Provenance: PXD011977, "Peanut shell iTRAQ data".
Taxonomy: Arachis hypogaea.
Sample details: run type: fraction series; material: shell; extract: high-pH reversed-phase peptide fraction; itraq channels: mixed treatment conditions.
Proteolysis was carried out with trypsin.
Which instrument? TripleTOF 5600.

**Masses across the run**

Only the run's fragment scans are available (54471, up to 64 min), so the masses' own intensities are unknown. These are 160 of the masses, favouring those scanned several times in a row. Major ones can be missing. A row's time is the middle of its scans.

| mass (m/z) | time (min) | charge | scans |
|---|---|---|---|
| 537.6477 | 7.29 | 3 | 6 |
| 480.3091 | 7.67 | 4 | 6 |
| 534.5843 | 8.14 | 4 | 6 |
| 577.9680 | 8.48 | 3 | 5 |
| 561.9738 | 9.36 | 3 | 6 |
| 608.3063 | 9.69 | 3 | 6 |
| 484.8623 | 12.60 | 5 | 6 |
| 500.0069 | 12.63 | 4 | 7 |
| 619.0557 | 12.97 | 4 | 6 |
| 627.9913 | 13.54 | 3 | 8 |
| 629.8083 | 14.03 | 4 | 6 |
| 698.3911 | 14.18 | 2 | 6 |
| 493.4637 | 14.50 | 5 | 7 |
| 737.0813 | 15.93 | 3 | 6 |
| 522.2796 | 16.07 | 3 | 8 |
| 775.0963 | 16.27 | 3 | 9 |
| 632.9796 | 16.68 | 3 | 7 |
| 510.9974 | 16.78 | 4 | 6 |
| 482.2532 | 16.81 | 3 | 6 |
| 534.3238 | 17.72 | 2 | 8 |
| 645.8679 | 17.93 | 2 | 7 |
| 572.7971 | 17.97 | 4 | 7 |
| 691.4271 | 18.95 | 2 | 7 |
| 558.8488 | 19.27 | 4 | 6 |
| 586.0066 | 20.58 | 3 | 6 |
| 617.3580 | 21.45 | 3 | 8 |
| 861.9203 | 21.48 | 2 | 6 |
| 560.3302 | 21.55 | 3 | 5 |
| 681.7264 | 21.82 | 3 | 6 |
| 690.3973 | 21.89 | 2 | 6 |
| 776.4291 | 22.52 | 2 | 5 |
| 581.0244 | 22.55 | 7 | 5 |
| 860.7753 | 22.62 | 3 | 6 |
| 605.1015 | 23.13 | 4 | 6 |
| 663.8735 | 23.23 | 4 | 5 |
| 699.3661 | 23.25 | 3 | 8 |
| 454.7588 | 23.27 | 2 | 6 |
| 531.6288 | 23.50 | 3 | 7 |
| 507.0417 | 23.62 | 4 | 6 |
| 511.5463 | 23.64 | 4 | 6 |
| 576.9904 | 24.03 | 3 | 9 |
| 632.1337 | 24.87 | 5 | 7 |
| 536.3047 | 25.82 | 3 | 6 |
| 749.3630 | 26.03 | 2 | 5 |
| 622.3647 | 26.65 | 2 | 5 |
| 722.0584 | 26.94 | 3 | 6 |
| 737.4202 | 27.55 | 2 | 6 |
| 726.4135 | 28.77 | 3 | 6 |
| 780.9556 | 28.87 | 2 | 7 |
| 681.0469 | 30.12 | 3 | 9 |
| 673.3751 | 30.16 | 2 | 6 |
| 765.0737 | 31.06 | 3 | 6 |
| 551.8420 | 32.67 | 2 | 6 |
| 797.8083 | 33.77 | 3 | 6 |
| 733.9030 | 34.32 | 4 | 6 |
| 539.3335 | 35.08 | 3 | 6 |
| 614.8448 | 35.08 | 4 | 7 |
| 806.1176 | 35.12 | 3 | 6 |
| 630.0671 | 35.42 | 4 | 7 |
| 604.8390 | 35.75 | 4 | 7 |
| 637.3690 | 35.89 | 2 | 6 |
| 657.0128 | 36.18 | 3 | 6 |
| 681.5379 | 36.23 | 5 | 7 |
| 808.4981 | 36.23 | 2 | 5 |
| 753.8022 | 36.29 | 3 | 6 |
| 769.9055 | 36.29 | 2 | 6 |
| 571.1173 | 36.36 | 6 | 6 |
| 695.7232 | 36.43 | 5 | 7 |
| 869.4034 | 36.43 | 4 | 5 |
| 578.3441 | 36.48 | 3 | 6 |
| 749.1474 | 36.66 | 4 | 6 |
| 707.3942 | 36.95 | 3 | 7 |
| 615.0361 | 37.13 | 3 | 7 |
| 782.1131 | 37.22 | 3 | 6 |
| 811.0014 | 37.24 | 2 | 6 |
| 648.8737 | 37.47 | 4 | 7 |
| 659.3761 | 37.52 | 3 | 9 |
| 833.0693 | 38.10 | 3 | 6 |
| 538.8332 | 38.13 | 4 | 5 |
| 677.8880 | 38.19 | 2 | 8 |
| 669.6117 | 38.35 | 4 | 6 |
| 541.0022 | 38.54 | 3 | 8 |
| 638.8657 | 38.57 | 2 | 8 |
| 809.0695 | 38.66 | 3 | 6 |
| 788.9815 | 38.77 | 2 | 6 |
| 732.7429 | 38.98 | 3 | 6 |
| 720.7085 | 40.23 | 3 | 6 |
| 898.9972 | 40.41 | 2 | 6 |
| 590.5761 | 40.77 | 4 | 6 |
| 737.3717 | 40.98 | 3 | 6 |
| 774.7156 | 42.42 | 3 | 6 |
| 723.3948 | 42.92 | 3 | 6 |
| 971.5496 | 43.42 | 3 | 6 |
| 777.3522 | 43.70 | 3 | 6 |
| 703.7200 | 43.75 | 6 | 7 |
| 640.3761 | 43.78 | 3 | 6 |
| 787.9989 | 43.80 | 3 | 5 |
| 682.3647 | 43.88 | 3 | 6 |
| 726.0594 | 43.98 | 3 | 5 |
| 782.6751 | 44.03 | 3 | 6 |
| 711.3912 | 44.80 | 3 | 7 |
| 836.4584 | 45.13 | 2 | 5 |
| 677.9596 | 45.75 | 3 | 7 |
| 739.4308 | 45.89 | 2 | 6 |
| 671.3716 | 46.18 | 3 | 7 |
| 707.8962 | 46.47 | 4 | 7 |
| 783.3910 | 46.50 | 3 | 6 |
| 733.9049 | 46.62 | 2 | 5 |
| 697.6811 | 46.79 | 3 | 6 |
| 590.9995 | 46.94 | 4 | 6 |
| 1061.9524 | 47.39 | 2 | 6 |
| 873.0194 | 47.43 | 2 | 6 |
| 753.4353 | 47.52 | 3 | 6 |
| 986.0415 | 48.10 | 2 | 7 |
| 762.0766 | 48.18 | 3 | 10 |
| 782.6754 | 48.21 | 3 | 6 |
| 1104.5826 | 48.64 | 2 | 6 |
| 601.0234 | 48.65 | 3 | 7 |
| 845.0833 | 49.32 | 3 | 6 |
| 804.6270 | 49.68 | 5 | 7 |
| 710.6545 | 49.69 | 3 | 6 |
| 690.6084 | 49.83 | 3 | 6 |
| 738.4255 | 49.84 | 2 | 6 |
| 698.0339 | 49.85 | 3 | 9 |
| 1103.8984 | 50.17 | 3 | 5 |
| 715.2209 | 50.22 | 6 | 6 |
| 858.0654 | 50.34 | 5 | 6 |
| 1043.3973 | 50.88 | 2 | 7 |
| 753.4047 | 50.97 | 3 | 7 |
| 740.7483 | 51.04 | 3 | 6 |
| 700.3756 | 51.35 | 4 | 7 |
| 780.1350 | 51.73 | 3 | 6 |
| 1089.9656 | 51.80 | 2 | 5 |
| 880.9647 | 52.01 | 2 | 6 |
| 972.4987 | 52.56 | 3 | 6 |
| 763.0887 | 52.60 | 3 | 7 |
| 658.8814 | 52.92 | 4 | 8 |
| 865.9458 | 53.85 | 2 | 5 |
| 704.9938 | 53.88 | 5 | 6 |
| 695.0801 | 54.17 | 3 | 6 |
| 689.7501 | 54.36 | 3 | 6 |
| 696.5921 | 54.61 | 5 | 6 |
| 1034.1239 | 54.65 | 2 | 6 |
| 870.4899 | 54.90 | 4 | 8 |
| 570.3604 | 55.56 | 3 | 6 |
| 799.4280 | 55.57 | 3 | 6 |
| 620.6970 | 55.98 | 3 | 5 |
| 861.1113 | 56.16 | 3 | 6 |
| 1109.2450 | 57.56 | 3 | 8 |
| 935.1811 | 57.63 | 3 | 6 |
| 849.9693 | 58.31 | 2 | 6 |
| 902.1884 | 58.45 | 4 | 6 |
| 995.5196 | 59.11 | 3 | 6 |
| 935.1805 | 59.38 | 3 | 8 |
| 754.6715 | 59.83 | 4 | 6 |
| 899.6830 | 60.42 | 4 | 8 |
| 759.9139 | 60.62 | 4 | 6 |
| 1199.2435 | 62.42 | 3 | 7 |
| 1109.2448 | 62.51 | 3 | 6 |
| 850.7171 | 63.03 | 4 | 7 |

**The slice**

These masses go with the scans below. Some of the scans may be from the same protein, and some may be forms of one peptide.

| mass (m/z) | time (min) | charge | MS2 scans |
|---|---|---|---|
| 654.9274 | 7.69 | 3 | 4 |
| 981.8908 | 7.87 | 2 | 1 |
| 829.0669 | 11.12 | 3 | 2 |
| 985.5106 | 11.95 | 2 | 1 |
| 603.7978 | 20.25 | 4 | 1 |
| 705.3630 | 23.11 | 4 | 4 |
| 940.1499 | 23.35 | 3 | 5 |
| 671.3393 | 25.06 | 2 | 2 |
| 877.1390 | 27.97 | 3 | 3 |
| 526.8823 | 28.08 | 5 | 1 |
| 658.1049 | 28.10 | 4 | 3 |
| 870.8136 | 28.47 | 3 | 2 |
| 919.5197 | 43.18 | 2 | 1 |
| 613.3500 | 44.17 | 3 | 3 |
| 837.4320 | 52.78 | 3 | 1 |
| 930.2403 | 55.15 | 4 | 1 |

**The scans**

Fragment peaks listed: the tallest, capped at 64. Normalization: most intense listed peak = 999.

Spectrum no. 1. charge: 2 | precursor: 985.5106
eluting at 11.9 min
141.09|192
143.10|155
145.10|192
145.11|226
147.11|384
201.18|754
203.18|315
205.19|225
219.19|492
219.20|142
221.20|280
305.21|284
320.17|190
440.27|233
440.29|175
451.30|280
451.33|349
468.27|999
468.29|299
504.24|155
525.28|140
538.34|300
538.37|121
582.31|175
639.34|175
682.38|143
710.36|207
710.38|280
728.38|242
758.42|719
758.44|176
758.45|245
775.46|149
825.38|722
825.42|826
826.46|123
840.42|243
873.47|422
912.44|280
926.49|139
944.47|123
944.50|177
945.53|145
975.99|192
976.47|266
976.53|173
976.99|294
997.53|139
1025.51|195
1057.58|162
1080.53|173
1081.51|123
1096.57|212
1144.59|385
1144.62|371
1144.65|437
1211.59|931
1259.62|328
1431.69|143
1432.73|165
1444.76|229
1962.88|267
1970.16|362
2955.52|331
Possible identities: {"(itraq8)-YGGGAN(deam)SLADGYSK(itraq8) picked at isotope +1": "high, 90%"}
Protein: Beta-galactosidase (Ahy_A09g041488, A0A445BCW3)
What each peak is: 440.29 (a1) | 468.27 (b1) | 582.31 (b3) | 639.34 (b4) | 710.38 (b5) | 758.44 (y4) | 825.42 (b6) | 873.47 (y5) | 912.44 (b7) | 926.49 (y6-H2O) | 944.50 (y6) | 975.99 (precursor-H2O²⁺) | 997.53 (a8) | 1025.51 (b8) | 1057.58 (y7) | 1096.57 (b9) | 1144.62 (y8) | 1211.59 (b10) | 1259.62 (y9) | 1431.69 (b12)

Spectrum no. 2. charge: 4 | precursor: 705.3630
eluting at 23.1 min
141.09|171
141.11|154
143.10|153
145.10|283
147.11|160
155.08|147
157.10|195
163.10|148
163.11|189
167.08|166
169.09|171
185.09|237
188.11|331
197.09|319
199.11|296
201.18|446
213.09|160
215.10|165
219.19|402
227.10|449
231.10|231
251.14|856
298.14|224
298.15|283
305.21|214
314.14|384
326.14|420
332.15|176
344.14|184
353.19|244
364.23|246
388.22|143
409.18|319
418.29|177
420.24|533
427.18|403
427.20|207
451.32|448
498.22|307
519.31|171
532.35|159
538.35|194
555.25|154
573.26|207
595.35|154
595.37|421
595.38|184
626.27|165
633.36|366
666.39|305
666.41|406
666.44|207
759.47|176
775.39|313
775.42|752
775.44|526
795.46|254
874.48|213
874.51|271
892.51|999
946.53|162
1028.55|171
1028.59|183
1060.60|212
Possible identities: {"(ac)-ATETAGAVVESSSAATVPSPAPEAGSK(itraq8)": "high, 90%"}
Protein: Eukaryotic translation initiation factor isoform 4E (eIF(iso)4E, A0A445AGS0)
What each peak is: 197.09 (b2-H2O) | 215.10 (b2) | 314.14 (int(TET-H2O)) | 326.14 (b3-H2O) | 332.15 (int(TET)) | 344.14 (b3) | 427.18 (b4-H2O) | 451.32 (y1) | 498.22 (b5-H2O) | 538.35 (y2) | 555.25 (b6-H2O) | 573.26 (b6) | 595.37 (y3) | 626.27 (b7-H2O) | 666.41 (y4) | 795.46 (y5) | 874.48 (y6-H2O) | 892.51 (y6) | 946.53 (y7-NH3) | 1060.60 (y8)

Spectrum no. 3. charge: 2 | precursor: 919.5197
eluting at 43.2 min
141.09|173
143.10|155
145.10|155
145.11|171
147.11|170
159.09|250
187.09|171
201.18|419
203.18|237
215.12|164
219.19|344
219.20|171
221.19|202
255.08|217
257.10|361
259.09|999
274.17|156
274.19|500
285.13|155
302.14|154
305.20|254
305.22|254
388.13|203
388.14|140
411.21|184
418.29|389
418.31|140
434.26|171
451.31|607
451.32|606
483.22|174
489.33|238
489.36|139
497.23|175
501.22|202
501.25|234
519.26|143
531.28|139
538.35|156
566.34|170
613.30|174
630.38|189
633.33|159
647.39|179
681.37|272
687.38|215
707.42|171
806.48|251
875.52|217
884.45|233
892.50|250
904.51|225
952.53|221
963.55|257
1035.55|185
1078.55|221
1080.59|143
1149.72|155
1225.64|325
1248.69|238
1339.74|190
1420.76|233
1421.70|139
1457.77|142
Possible identities: {"(itraq8)-LATGIDVSVFAADVR": "high, 90%"}
Protein: 3-dehydrosphinganine reductase (Ahy_B04g069407, A0A444ZCQ9)
What each peak is: 274.19 (y2) | 418.29 (b1) | 489.33 (b2) | 531.28 (y5) | 647.39 (b4) | 875.52 (b6) | 1078.55 (y10) | 1420.76 (y14)

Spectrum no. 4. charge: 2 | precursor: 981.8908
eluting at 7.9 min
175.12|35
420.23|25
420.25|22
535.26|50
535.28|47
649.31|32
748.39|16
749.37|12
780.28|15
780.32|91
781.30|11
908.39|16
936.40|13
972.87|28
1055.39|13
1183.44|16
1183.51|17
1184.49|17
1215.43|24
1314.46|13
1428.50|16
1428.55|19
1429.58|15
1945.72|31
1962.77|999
Possible identities: {"(itraq8)-DDNVC(cam)C(cam)N(deam)GC(cam)LC(cam)DR": "high, 95%"}
Protein: Bowman-Birk type proteinase inhibitor A-II (P01066)
What each peak is: 175.12 (y1) | 420.25 (b1) | 535.26 (b2) | 649.31 (b3) | 748.39 (b4) | 780.32 (y6) | 908.39 (b5) | 972.87 (precursor-H2O²⁺) | 1055.39 (y8) | 1314.46 (y10) | 1428.50 (y11) | 1962.77 (precursor)

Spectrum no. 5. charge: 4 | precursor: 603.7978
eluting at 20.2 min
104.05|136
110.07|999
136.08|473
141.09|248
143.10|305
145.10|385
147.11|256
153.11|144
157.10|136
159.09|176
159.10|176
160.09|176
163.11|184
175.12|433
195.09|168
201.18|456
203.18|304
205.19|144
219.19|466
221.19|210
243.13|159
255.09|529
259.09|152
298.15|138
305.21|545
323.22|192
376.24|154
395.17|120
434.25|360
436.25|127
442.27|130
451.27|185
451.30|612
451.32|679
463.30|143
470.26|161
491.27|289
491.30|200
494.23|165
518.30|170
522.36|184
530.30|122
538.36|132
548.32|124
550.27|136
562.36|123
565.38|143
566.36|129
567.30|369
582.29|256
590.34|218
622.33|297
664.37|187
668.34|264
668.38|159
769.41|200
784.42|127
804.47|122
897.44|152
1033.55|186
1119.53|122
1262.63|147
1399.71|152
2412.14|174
Possible identities: {"(itraq8)-WMFAGHEVHVMDTPGHTR": "very high, 99%"}
Protein: hydroxyacylglutathione hydrolase (Ahy_B08g094318, A0A444Y8H8)
What each peak is: 104.05 (Imm-M) | 110.07 (Imm-H) | 159.09 (Imm-W) | 175.12 (y1) | 305.21 (tag ion) | 395.17 (int(AGHE)) | 463.30 (a1) | 491.30 (b1) | 550.27 (y5-NH3) | 567.30 (y5) | 582.29 (b7²⁺) | 622.33 (b2) | 668.34 (y6) | 769.41 (b3) | 1119.53 (b17²⁺) | 1262.63 (b8) | 1399.71 (b9)

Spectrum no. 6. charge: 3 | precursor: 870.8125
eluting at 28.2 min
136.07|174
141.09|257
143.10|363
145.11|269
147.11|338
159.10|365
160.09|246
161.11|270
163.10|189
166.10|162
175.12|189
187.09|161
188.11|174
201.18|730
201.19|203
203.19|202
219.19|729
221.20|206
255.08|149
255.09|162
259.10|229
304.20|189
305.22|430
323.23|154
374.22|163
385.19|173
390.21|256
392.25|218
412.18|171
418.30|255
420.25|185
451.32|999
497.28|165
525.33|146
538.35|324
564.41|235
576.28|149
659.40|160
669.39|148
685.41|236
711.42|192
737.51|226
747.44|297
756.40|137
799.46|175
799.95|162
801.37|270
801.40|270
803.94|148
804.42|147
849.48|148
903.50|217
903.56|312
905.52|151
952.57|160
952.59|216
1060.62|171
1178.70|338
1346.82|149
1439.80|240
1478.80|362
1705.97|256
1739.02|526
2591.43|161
Possible identities: {"(itraq8)-LTYRPIYVETGVIPQAN(deam)GSAR": "low, 40%"}
Protein: Ribosomal RNA-processing protein 42 (Ahy_A10g046931, A0A445B0Y8), if the peptide is right
What each peak is: 136.07 (Imm-Y) | 175.12 (y1) | 390.21 (y4) | 418.30 (b1) | 576.28 (y6) | 799.46 (b11²⁺) | 801.37 (y8) | 905.52 (b13²⁺) | 1439.80 (b9)

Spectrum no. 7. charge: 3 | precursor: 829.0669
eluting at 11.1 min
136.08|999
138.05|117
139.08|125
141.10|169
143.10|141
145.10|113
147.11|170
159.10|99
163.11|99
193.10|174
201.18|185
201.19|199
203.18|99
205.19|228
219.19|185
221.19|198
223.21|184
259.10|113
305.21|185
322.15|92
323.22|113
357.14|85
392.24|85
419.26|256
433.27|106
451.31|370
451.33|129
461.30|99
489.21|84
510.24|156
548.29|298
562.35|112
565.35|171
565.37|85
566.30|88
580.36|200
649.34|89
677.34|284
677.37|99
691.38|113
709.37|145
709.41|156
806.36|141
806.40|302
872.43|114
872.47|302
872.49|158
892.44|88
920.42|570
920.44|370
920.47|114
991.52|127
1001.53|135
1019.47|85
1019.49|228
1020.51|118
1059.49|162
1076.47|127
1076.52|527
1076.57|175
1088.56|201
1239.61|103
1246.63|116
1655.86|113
Possible identities: no peptide assigned

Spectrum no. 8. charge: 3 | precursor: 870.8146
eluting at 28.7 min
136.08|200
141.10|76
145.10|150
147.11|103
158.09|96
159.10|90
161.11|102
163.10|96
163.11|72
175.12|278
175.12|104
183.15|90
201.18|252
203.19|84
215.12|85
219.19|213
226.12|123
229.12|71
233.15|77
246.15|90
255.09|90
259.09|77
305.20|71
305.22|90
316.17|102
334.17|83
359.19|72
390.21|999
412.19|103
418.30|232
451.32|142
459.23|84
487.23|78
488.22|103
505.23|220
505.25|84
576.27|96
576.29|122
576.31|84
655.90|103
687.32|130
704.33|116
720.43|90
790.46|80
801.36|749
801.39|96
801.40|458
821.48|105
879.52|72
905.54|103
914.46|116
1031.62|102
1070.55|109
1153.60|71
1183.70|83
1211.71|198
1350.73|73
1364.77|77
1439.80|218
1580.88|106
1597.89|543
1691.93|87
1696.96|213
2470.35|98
Possible identities: {"(itraq8)-LTYRPIYVETGVIPQAN(deam)GSAR": "very high, 98%"}
Protein: Ribosomal RNA-processing protein 42 (Ahy_A10g046931, A0A445B0Y8)
What each peak is: 136.08 (Imm-Y) | 158.09 (y1-NH3) | 226.12 (int(PQ)) | 229.12 (int(VE)) | 316.17 (y3-NH3) | 390.21 (y4) | 418.30 (b1) | 487.23 (y5-H2O) | 505.23 (y5) | 576.27 (y6) | 655.90 (b8²⁺) | 687.32 (y7-NH3) | 704.33 (y7) | 720.43 (b9²⁺) | 790.46 (b11-H2O²⁺) | 801.39 (y8) | 821.48 (b4-NH3) | 905.54 (b13²⁺) | 914.46 (y9) | 1031.62 (b6-NH3) | 1070.55 (y11) | 1153.60 (y12-H2O) | 1211.71 (b7) | 1439.80 (b9) | 1580.88 (b11-NH3) | 1597.89 (b11) | 1696.96 (b12)

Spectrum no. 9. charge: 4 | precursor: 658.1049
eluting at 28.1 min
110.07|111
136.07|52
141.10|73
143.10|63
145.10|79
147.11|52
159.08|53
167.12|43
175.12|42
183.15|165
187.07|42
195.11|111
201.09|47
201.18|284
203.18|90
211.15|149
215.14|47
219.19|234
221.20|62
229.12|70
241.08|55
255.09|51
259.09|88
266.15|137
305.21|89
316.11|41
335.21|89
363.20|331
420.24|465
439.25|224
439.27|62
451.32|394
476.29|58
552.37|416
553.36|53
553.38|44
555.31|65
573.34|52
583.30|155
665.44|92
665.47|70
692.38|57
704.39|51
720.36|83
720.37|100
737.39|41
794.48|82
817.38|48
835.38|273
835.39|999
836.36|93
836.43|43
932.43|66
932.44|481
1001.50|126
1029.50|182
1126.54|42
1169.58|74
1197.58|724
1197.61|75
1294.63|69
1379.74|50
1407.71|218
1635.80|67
Possible identities: {"(itraq8)-DYHDPPPAPLIDAEELTK(itraq8)": "very high, 99%"}
Protein: Beta-galactosidase (Ahy_A09g041488, A0A445BCW3)
What each peak is: 110.07 (Imm-H) | 136.07 (Imm-Y) | 159.08 (int(DA-CO)) | 187.07 (int(DA)) | 195.11 (int(PP)) | 201.09 (int(AE)) | 215.14 (int(LT)) | 229.12 (int(ID)) | 259.09 (int(EE)) | 305.21 (tag ion) | 316.11 (int(DAE)) | 363.20 (int(PPPA)) | 420.24 (b1) | 439.25 (int(PLID)) | 451.32 (y1) | 476.29 (int(PPAPL)) | 552.37 (y2) | 555.31 (y7²⁺) | 573.34 (int(PPPAPL)) | 583.30 (b2) | 665.44 (y3) | 692.38 (a3) | 720.36 (b3) | 737.39 (y17³⁺) | 794.48 (y4) | 817.38 (b4-H2O) | 835.39 (b4) | 932.44 (b5) | 1029.50 (b6) | 1126.54 (b7) | 1169.58 (a8) | 1197.58 (b8) | 1294.63 (b9) | 1407.71 (b10) | 1635.80 (b12)

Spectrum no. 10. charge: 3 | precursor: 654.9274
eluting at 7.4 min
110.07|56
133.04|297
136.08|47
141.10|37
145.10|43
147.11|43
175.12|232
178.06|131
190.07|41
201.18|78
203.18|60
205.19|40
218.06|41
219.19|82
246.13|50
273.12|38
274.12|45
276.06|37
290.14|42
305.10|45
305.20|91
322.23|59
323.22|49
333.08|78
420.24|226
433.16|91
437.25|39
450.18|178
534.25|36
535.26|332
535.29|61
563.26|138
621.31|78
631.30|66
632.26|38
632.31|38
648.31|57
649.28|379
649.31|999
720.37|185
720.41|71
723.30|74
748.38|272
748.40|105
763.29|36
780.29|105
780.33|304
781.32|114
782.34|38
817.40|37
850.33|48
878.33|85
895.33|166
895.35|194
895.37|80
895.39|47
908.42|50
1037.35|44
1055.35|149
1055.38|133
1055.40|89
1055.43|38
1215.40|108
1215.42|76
The same neutral mass as scan 4, in a different charge state and at about the same time. Recurring here: that scan's b1, b2, b3, b4, y1, y6 and y8.
Possible identities: {"(itraq8)-DDNVC(cam)C(cam)N(deam)GC(cam)LC(cam)DR": "very high, 98%"}
Protein: Bowman-Birk type proteinase inhibitor A-II (P01066)
What each peak is: 133.04 (Imm-C(cam)) | 175.12 (y1) | 218.06 (int(GC(cam))) | 273.12 (y2-NH3) | 290.14 (y2) | 333.08 (int(C(cam)N(deam)G)) | 420.24 (b1) | 433.16 (y3-NH3) | 450.18 (y3) | 535.26 (b2) | 563.26 (y4) | 621.31 (a3) | 631.30 (b3-H2O) | 649.31 (b3) | 723.30 (y5) | 748.38 (b4) | 763.29 (y6-NH3) | 780.33 (y6) | 878.33 (y7-NH3) | 895.35 (y7) | 908.42 (b5) | 1037.35 (y8-H2O) | 1055.38 (y8) | 1215.40 (y9)

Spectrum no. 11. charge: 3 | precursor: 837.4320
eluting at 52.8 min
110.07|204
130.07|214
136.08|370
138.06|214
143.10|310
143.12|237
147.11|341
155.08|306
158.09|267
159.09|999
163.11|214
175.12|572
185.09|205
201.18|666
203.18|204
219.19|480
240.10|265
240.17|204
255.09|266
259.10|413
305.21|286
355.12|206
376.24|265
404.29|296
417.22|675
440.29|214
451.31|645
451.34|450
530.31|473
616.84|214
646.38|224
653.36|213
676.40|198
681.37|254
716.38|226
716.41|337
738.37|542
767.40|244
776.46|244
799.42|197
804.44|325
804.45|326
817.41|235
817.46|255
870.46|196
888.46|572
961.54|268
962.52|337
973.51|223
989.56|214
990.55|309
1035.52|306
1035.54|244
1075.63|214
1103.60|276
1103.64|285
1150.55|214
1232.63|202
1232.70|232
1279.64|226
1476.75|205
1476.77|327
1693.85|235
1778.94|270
Possible identities: {"(itraq8)-VRDEWLEQDFATWIGANR": "very high, 99%"}
Protein: Uncharacterized protein (Ahy_B04g071847, A0A444ZLV0)
What each peak is: 158.09 (y1-NH3) | 159.09 (Imm-W) | 175.12 (y1) | 404.29 (b1) | 417.22 (y4) | 530.31 (y5) | 616.84 (b7²⁺) | 716.38 (y6) | 738.37 (b9²⁺) | 776.46 (a4) | 799.42 (y7-H2O) | 804.45 (b4) | 870.46 (y8-H2O) | 888.46 (y8) | 973.51 (b5-NH3) | 990.55 (b5) | 1035.54 (y9) | 1103.60 (b6) | 1150.55 (y10) | 1693.85 (b11)

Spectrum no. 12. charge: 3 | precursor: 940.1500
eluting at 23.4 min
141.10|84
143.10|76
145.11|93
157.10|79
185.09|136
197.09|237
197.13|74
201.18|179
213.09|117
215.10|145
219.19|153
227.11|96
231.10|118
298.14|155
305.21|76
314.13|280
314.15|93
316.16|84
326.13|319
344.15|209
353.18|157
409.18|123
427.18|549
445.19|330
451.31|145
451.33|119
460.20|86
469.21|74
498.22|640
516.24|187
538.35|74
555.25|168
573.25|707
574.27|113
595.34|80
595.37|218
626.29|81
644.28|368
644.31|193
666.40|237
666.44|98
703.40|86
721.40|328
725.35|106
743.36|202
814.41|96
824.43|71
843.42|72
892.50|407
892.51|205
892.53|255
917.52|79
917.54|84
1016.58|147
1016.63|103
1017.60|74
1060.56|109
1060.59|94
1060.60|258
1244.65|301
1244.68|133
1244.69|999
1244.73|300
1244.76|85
The same neutral mass as scan 2, at another charge and at about the same time. Recurring here: scan 2's b3, b6, y1, y2, y3, y4, y6 and y8.
Possible identities: {"(ac)-ATETAGAVVESSSAATVPSPAPEAGSK(itraq8)": "very high, 99%"}
Protein: Eukaryotic translation initiation factor isoform 4E (eIF(iso)4E, A0A445AGS0)
What each peak is: 185.09 (int(PS)) | 197.09 (b2-H2O) | 197.13 (int(VP)) | 215.10 (b2) | 231.10 (int(TE)) | 316.16 (a3) | 326.13 (b3-H2O) | 344.15 (b3) | 427.18 (b4-H2O) | 445.19 (b4) | 451.31 (y1) | 498.22 (b5-H2O) | 516.24 (b5) | 538.35 (y2) | 555.25 (b6-H2O) | 573.25 (b6) | 595.37 (y3) | 626.29 (b7-H2O) | 644.28 (b7) | 666.40 (y4) | 725.35 (b8-H2O) | 743.36 (b8) | 824.43 (b9-H2O) | 892.51 (y6) | 1060.59 (y8) | 1244.68 (y10)

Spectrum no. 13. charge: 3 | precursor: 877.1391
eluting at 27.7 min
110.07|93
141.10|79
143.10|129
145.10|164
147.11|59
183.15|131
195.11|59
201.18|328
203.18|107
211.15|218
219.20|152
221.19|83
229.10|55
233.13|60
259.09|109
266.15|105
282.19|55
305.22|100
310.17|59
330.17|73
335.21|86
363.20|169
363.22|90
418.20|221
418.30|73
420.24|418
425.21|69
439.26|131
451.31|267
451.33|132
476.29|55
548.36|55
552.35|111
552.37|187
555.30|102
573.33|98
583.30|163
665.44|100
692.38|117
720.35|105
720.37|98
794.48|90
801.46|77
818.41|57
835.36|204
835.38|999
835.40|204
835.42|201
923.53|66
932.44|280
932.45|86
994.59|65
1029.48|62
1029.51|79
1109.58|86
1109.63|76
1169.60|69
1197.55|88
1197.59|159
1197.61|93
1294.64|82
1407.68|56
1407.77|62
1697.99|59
The same neutral mass as scan 9, at another charge and at about the same time. The peaks in common include that scan's b6, b8, b9, y1, y2, y3, y4 and y7²⁺.
Possible identities: {"(itraq8)-DYHDPPPAPLIDAEELTK(itraq8)": "very high, 99%"}
Protein: Beta-galactosidase (Ahy_A09g041488, A0A445BCW3)
What each peak is: 110.07 (Imm-H) | 183.15 (int(PL-CO)) | 195.11 (int(PP)) | 211.15 (int(PL)) | 259.09 (int(EE)) | 266.15 (int(PPA)) | 363.20 (int(PPPA)) | 418.20 (b4²⁺) | 420.24 (b1) | 451.31 (y1) | 476.29 (int(PPAPL)) | 552.37 (y2) | 555.30 (y7²⁺) | 583.30 (b2) | 665.44 (y3) | 692.38 (a3) | 720.37 (b3) | 794.48 (y4) | 818.41 (b12²⁺) | 835.38 (b4) | 923.53 (y5) | 932.44 (b5) | 1029.51 (b6) | 1109.58 (y7) | 1197.59 (b8) | 1294.64 (b9) | 1697.99 (y13)

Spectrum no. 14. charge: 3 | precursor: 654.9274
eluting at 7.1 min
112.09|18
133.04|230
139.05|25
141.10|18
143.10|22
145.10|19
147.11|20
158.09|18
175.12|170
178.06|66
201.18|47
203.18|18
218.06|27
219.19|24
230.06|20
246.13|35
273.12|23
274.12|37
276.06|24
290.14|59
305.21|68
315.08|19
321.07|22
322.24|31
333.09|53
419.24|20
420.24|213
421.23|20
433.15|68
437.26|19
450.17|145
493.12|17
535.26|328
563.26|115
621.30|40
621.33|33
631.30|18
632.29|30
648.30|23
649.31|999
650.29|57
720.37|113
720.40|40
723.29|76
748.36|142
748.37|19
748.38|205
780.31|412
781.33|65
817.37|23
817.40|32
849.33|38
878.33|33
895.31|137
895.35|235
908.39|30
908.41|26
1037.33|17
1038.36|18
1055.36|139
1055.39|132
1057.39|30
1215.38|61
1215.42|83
Same precursor as scan 10 and at about the same time. The peaks in common include scan 10's y2, y3, y4, y5, y6, y7, y8 and y9.
Possible identities: {"(itraq8)-DDNVC(cam)C(cam)N(deam)GC(cam)LC(cam)DR": "very high, 99%"}
Protein: Bowman-Birk type proteinase inhibitor A-II (P01066)
What each peak is: 112.09 (Imm-R-NH3) | 133.04 (Imm-C(cam)) | 158.09 (y1-NH3) | 175.12 (y1) | 218.06 (int(GC(cam))) | 246.13 (int(C(cam)L-CO)) | 273.12 (y2-NH3) | 274.12 (int(C(cam)L)) | 276.06 (int(C(cam)N(deam))) | 290.14 (y2) | 321.07 (int(C(cam)C(cam))) | 333.09 (int(C(cam)N(deam)G)) | 420.24 (b1) | 433.15 (y3-NH3) | 450.17 (y3) | 535.26 (b2) | 563.26 (y4) | 621.30 (a3) | 631.30 (b3-H2O) | 632.29 (b3-NH3) | 649.31 (b3) | 723.29 (y5) | 748.38 (b4) | 780.31 (y6) | 878.33 (y7-NH3) | 895.35 (y7) | 908.41 (b5) | 1038.36 (y8-NH3) | 1055.36 (y8) | 1215.42 (y9)

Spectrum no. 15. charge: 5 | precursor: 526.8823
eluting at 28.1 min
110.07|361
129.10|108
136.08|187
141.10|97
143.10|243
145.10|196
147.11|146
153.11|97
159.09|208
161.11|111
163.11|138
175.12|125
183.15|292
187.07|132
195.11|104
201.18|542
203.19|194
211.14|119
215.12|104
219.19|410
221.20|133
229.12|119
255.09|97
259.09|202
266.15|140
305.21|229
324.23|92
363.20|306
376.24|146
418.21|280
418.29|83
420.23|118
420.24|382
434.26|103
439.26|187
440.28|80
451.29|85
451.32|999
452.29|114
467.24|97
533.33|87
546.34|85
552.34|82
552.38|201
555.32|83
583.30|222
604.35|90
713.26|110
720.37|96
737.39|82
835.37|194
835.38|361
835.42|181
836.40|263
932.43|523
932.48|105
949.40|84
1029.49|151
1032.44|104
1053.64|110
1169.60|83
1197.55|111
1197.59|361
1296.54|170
Possible identities: {"(itraq8)-DYHDPPPAPLIDAEELTK(itraq8) picked at isotope +1": "low, 40%"}
Protein: Beta-galactosidase (Ahy_A09g041488, A0A445BCW3), if the peptide is right
What each peak is: 110.07 (Imm-H) | 136.08 (Imm-Y) | 305.21 (tag ion) | 363.20 (int(PPPA)) | 418.21 (b4²⁺) | 420.24 (b1) | 451.32 (y1) | 555.32 (a2) | 583.30 (b2) | 720.37 (b3) | 737.39 (y17³⁺) | 835.38 (b4) | 932.43 (b5) | 1029.49 (b6) | 1197.59 (b8)

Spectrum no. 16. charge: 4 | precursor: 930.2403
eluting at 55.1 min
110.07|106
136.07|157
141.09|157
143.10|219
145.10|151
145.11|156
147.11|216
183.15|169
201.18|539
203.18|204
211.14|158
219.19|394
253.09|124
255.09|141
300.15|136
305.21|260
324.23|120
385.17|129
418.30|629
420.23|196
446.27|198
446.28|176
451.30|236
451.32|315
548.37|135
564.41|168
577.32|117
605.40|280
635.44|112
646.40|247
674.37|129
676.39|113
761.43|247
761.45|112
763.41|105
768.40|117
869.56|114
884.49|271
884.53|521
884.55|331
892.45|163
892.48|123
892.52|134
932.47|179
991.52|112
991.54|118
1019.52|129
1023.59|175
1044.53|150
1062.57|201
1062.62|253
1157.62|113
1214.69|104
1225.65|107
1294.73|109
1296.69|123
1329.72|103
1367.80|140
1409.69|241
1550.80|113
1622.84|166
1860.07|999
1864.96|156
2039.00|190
Possible identities: {"(itraq8)-DNYAYLLHDVNTGTVGVVDPSEAVPIIDALSR": "high, 90%"}
Protein: hydroxyacylglutathione hydrolase (Ahy_B08g094318, A0A444Y8H8)
What each peak is: 110.07 (Imm-H) | 136.07 (Imm-Y) | 305.21 (tag ion) | 420.23 (b1) | 446.27 (y4) | 674.37 (y6) | 884.53 (y8) | 932.47 (b14-H2O²⁺) | 1019.52 (b16²⁺) | 1044.53 (b6) | 1157.62 (b7) | 1409.69 (b9) | 1622.84 (b11)
Probable second peptide in the scan: (itraq8)-LIDDMVAYALK(itraq8), charge 2, m/z 930.54; its peaks: 564.41 (y2) | 635.44 (y3) | 991.54 (b6) | 1225.65 (b8) | 1296.69 (b9)

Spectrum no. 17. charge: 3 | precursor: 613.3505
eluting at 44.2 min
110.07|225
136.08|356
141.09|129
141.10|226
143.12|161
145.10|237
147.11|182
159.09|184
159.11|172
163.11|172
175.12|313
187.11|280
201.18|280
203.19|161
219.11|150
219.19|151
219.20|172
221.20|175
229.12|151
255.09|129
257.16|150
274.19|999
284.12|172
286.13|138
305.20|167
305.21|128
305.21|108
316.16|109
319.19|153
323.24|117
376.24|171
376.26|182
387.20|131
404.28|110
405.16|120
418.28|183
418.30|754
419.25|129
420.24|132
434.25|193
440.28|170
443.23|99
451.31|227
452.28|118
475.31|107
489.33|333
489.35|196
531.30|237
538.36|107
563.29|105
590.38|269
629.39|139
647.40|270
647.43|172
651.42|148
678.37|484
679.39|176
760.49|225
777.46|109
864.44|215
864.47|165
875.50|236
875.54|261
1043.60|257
The same neutral mass as scan 3, in a different charge state. Shared peaks include that scan's b1, b2, b4, y2 and y5.
Possible identities: {"(itraq8)-LATGIDVSVFAADVR": "very high, 99%"}
Protein: 3-dehydrosphinganine reductase (Ahy_B04g069407, A0A444ZCQ9)
What each peak is: 175.12 (y1) | 257.16 (y2-NH3) | 274.19 (y2) | 305.21 (tag ion) | 418.30 (b1) | 443.23 (y4-NH3) | 489.33 (b2) | 531.30 (y5) | 590.38 (b3) | 629.39 (b4-H2O) | 647.40 (b4) | 678.37 (y6) | 760.49 (b5) | 864.47 (y8) | 1043.60 (b8-H2O)

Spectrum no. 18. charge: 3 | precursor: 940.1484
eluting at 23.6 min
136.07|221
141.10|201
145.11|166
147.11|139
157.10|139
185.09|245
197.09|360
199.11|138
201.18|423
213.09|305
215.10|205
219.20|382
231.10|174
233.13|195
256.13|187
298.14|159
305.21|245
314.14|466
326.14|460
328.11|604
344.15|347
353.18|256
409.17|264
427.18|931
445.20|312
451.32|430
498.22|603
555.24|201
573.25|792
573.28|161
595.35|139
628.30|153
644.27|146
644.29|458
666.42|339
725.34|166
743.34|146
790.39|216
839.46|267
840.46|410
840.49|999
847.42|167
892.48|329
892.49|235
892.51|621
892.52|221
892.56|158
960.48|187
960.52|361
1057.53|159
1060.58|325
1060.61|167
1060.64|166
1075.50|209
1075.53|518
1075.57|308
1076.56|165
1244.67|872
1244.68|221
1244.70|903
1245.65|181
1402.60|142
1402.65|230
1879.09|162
Same neutral mass as scan 2, in a different charge state. The peaks in common include scan 2's b2, b3, b6, y1, y6 and y8.
Possible identities: {"(ac)-ATETAGAVVESSSAATVPSPAPEAGSK(itraq8)": "high, 90%"}
Protein: Eukaryotic translation initiation factor isoform 4E (eIF(iso)4E, A0A445AGS0)
What each peak is: 197.09 (b2-H2O) | 215.10 (b2) | 256.13 (int(SPA)) | 298.14 (int(APE)) | 305.21 (tag ion) | 326.14 (b3-H2O) | 344.15 (b3) | 353.18 (int(PSPA)) | 427.18 (b4-H2O) | 445.20 (b4) | 451.32 (y1) | 498.22 (b5-H2O) | 555.24 (b6-H2O) | 573.25 (b6) | 644.29 (b7) | 725.34 (b8-H2O) | 892.51 (y6) | 1060.58 (y8) | 1244.68 (y10)

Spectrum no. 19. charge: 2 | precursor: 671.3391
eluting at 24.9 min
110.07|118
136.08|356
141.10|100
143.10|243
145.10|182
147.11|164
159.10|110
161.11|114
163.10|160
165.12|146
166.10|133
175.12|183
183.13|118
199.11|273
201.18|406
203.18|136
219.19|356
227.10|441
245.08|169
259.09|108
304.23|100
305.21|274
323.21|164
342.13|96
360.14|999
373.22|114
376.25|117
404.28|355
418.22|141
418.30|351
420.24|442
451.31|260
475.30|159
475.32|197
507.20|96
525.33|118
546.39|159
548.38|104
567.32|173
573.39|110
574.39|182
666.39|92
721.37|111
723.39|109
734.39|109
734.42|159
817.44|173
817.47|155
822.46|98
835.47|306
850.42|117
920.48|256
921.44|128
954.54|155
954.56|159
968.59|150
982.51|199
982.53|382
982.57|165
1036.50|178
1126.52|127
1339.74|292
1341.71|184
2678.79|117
Possible identities: {"(itraq8)-IGVC(cam)TFPED": "very high, 99%"}
Protein: Pectate lyase superfamily protein domain-containing protein (Ahy_B03g064218, A0A444ZZ24)
What each peak is: 245.08 (y2-H2O) | 305.21 (tag ion) | 342.13 (y3-H2O) | 360.14 (y3) | 418.30 (b1) | 475.32 (b2) | 507.20 (y4) | 546.39 (a3) | 574.39 (b3) | 734.42 (b4) | 817.44 (b5-H2O) | 835.47 (b5) | 954.54 (a6) | 982.53 (b6)

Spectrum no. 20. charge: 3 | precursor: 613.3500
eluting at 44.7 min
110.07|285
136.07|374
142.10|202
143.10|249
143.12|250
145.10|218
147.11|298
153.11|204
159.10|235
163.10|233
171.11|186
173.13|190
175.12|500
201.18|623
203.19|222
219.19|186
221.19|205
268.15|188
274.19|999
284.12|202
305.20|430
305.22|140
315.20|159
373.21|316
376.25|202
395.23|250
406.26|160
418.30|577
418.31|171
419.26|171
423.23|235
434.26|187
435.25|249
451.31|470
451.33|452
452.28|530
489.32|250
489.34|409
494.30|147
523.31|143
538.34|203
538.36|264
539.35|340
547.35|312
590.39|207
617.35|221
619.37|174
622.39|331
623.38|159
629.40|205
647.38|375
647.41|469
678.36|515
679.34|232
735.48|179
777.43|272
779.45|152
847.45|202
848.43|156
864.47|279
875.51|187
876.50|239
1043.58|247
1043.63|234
The same precursor as scan 17. The peaks in common include that scan's b1, b2, b3, b4, y1, y2, y6 and y8.
Possible identities: {"(itraq8)-LATGIDVSVFAADVR": "very high, 99%"}
Protein: 3-dehydrosphinganine reductase (Ahy_B04g069407, A0A444ZCQ9)
What each peak is: 175.12 (y1) | 274.19 (y2) | 418.30 (b1) | 489.34 (b2) | 590.39 (b3) | 629.40 (b4-H2O) | 647.41 (b4) | 678.36 (y6) | 777.43 (y7) | 847.45 (y8-NH3) | 864.47 (y8) | 875.51 (b6) | 1043.63 (b8-H2O)

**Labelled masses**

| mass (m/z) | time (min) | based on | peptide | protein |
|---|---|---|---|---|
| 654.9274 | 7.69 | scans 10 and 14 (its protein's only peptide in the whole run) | (itraq8)-DDNVC(cam)C(cam)N(deam)GC(cam)LC(cam)DR | Bowman-Birk type proteinase inhibitor A-II (P01066) (rests on one peptide) |
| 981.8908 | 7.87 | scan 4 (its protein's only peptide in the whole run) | (itraq8)-DDNVC(cam)C(cam)N(deam)GC(cam)LC(cam)DR | Bowman-Birk type proteinase inhibitor A-II (P01066) (rests on one peptide) |
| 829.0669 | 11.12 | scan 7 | unknown | - |
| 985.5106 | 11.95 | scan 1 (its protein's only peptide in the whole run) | (itraq8)-YGGGAN(deam)SLADGYSK(itraq8) picked at isotope +1 | Beta-galactosidase (A0A445BCW3) (rests on one peptide) |
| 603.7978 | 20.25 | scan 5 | (itraq8)-WMFAGHEVHVMDTPGHTR | hydroxyacylglutathione hydrolase (A0A444Y8H8) |
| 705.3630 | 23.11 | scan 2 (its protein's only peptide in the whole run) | (ac)-ATETAGAVVESSSAATVPSPAPEAGSK(itraq8) | eIF(iso)4E (rests on one peptide) |
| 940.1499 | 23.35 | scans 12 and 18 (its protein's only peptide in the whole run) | (ac)-ATETAGAVVESSSAATVPSPAPEAGSK(itraq8) | eIF(iso)4E (rests on one peptide) |
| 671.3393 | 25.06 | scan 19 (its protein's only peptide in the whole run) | (itraq8)-IGVC(cam)TFPED | Pectate lyase superfamily protein domain-containing protein (A0A444ZZ24) (rests on one peptide) |
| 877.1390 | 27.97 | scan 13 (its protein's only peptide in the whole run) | (itraq8)-DYHDPPPAPLIDAEELTK(itraq8) | Beta-galactosidase (A0A445BCW3) (rests on one peptide) |
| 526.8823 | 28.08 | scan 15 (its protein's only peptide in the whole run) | (itraq8)-DYHDPPPAPLIDAEELTK(itraq8) picked at isotope +1 (only a guess) | Beta-galactosidase (A0A445BCW3), if the peptide is right (rests on one peptide) |
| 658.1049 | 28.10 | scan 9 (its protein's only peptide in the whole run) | (itraq8)-DYHDPPPAPLIDAEELTK(itraq8) | Beta-galactosidase (A0A445BCW3) (rests on one peptide) |
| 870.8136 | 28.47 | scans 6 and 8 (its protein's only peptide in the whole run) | (itraq8)-LTYRPIYVETGVIPQAN(deam)GSAR | Ribosomal RNA-processing protein 42 (A0A445B0Y8) (rests on one peptide) |
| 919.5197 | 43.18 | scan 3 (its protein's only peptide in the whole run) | (itraq8)-LATGIDVSVFAADVR | 3-dehydrosphinganine reductase (A0A444ZCQ9) (rests on one peptide) |
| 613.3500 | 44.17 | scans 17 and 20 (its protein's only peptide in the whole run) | (itraq8)-LATGIDVSVFAADVR | 3-dehydrosphinganine reductase (A0A444ZCQ9) (rests on one peptide) |
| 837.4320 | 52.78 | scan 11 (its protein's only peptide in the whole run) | (itraq8)-VRDEWLEQDFATWIGANR | Uncharacterized protein (A0A444ZLV0) (rests on one peptide) |
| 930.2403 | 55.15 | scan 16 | (itraq8)-DNYAYLLHDVNTGTVGVVDPSEAVPIIDALSR | hydroxyacylglutathione hydrolase (A0A444Y8H8) |

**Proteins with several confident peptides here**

- Scans 1, 9 and 13: 2 peptides of Beta-galactosidase (Ahy_A09g041488, A0A445BCW3). These scans cover residues 904-921 and 1041-1054 of its 1174 residues. Scan 15 may belong here too.
- Scans 5 and 16: 2 peptides of hydroxyacylglutathione hydrolase (Ahy_B08g094318, A0A444Y8H8). These scans cover residues 85-116 and 171-188 of its 328 residues.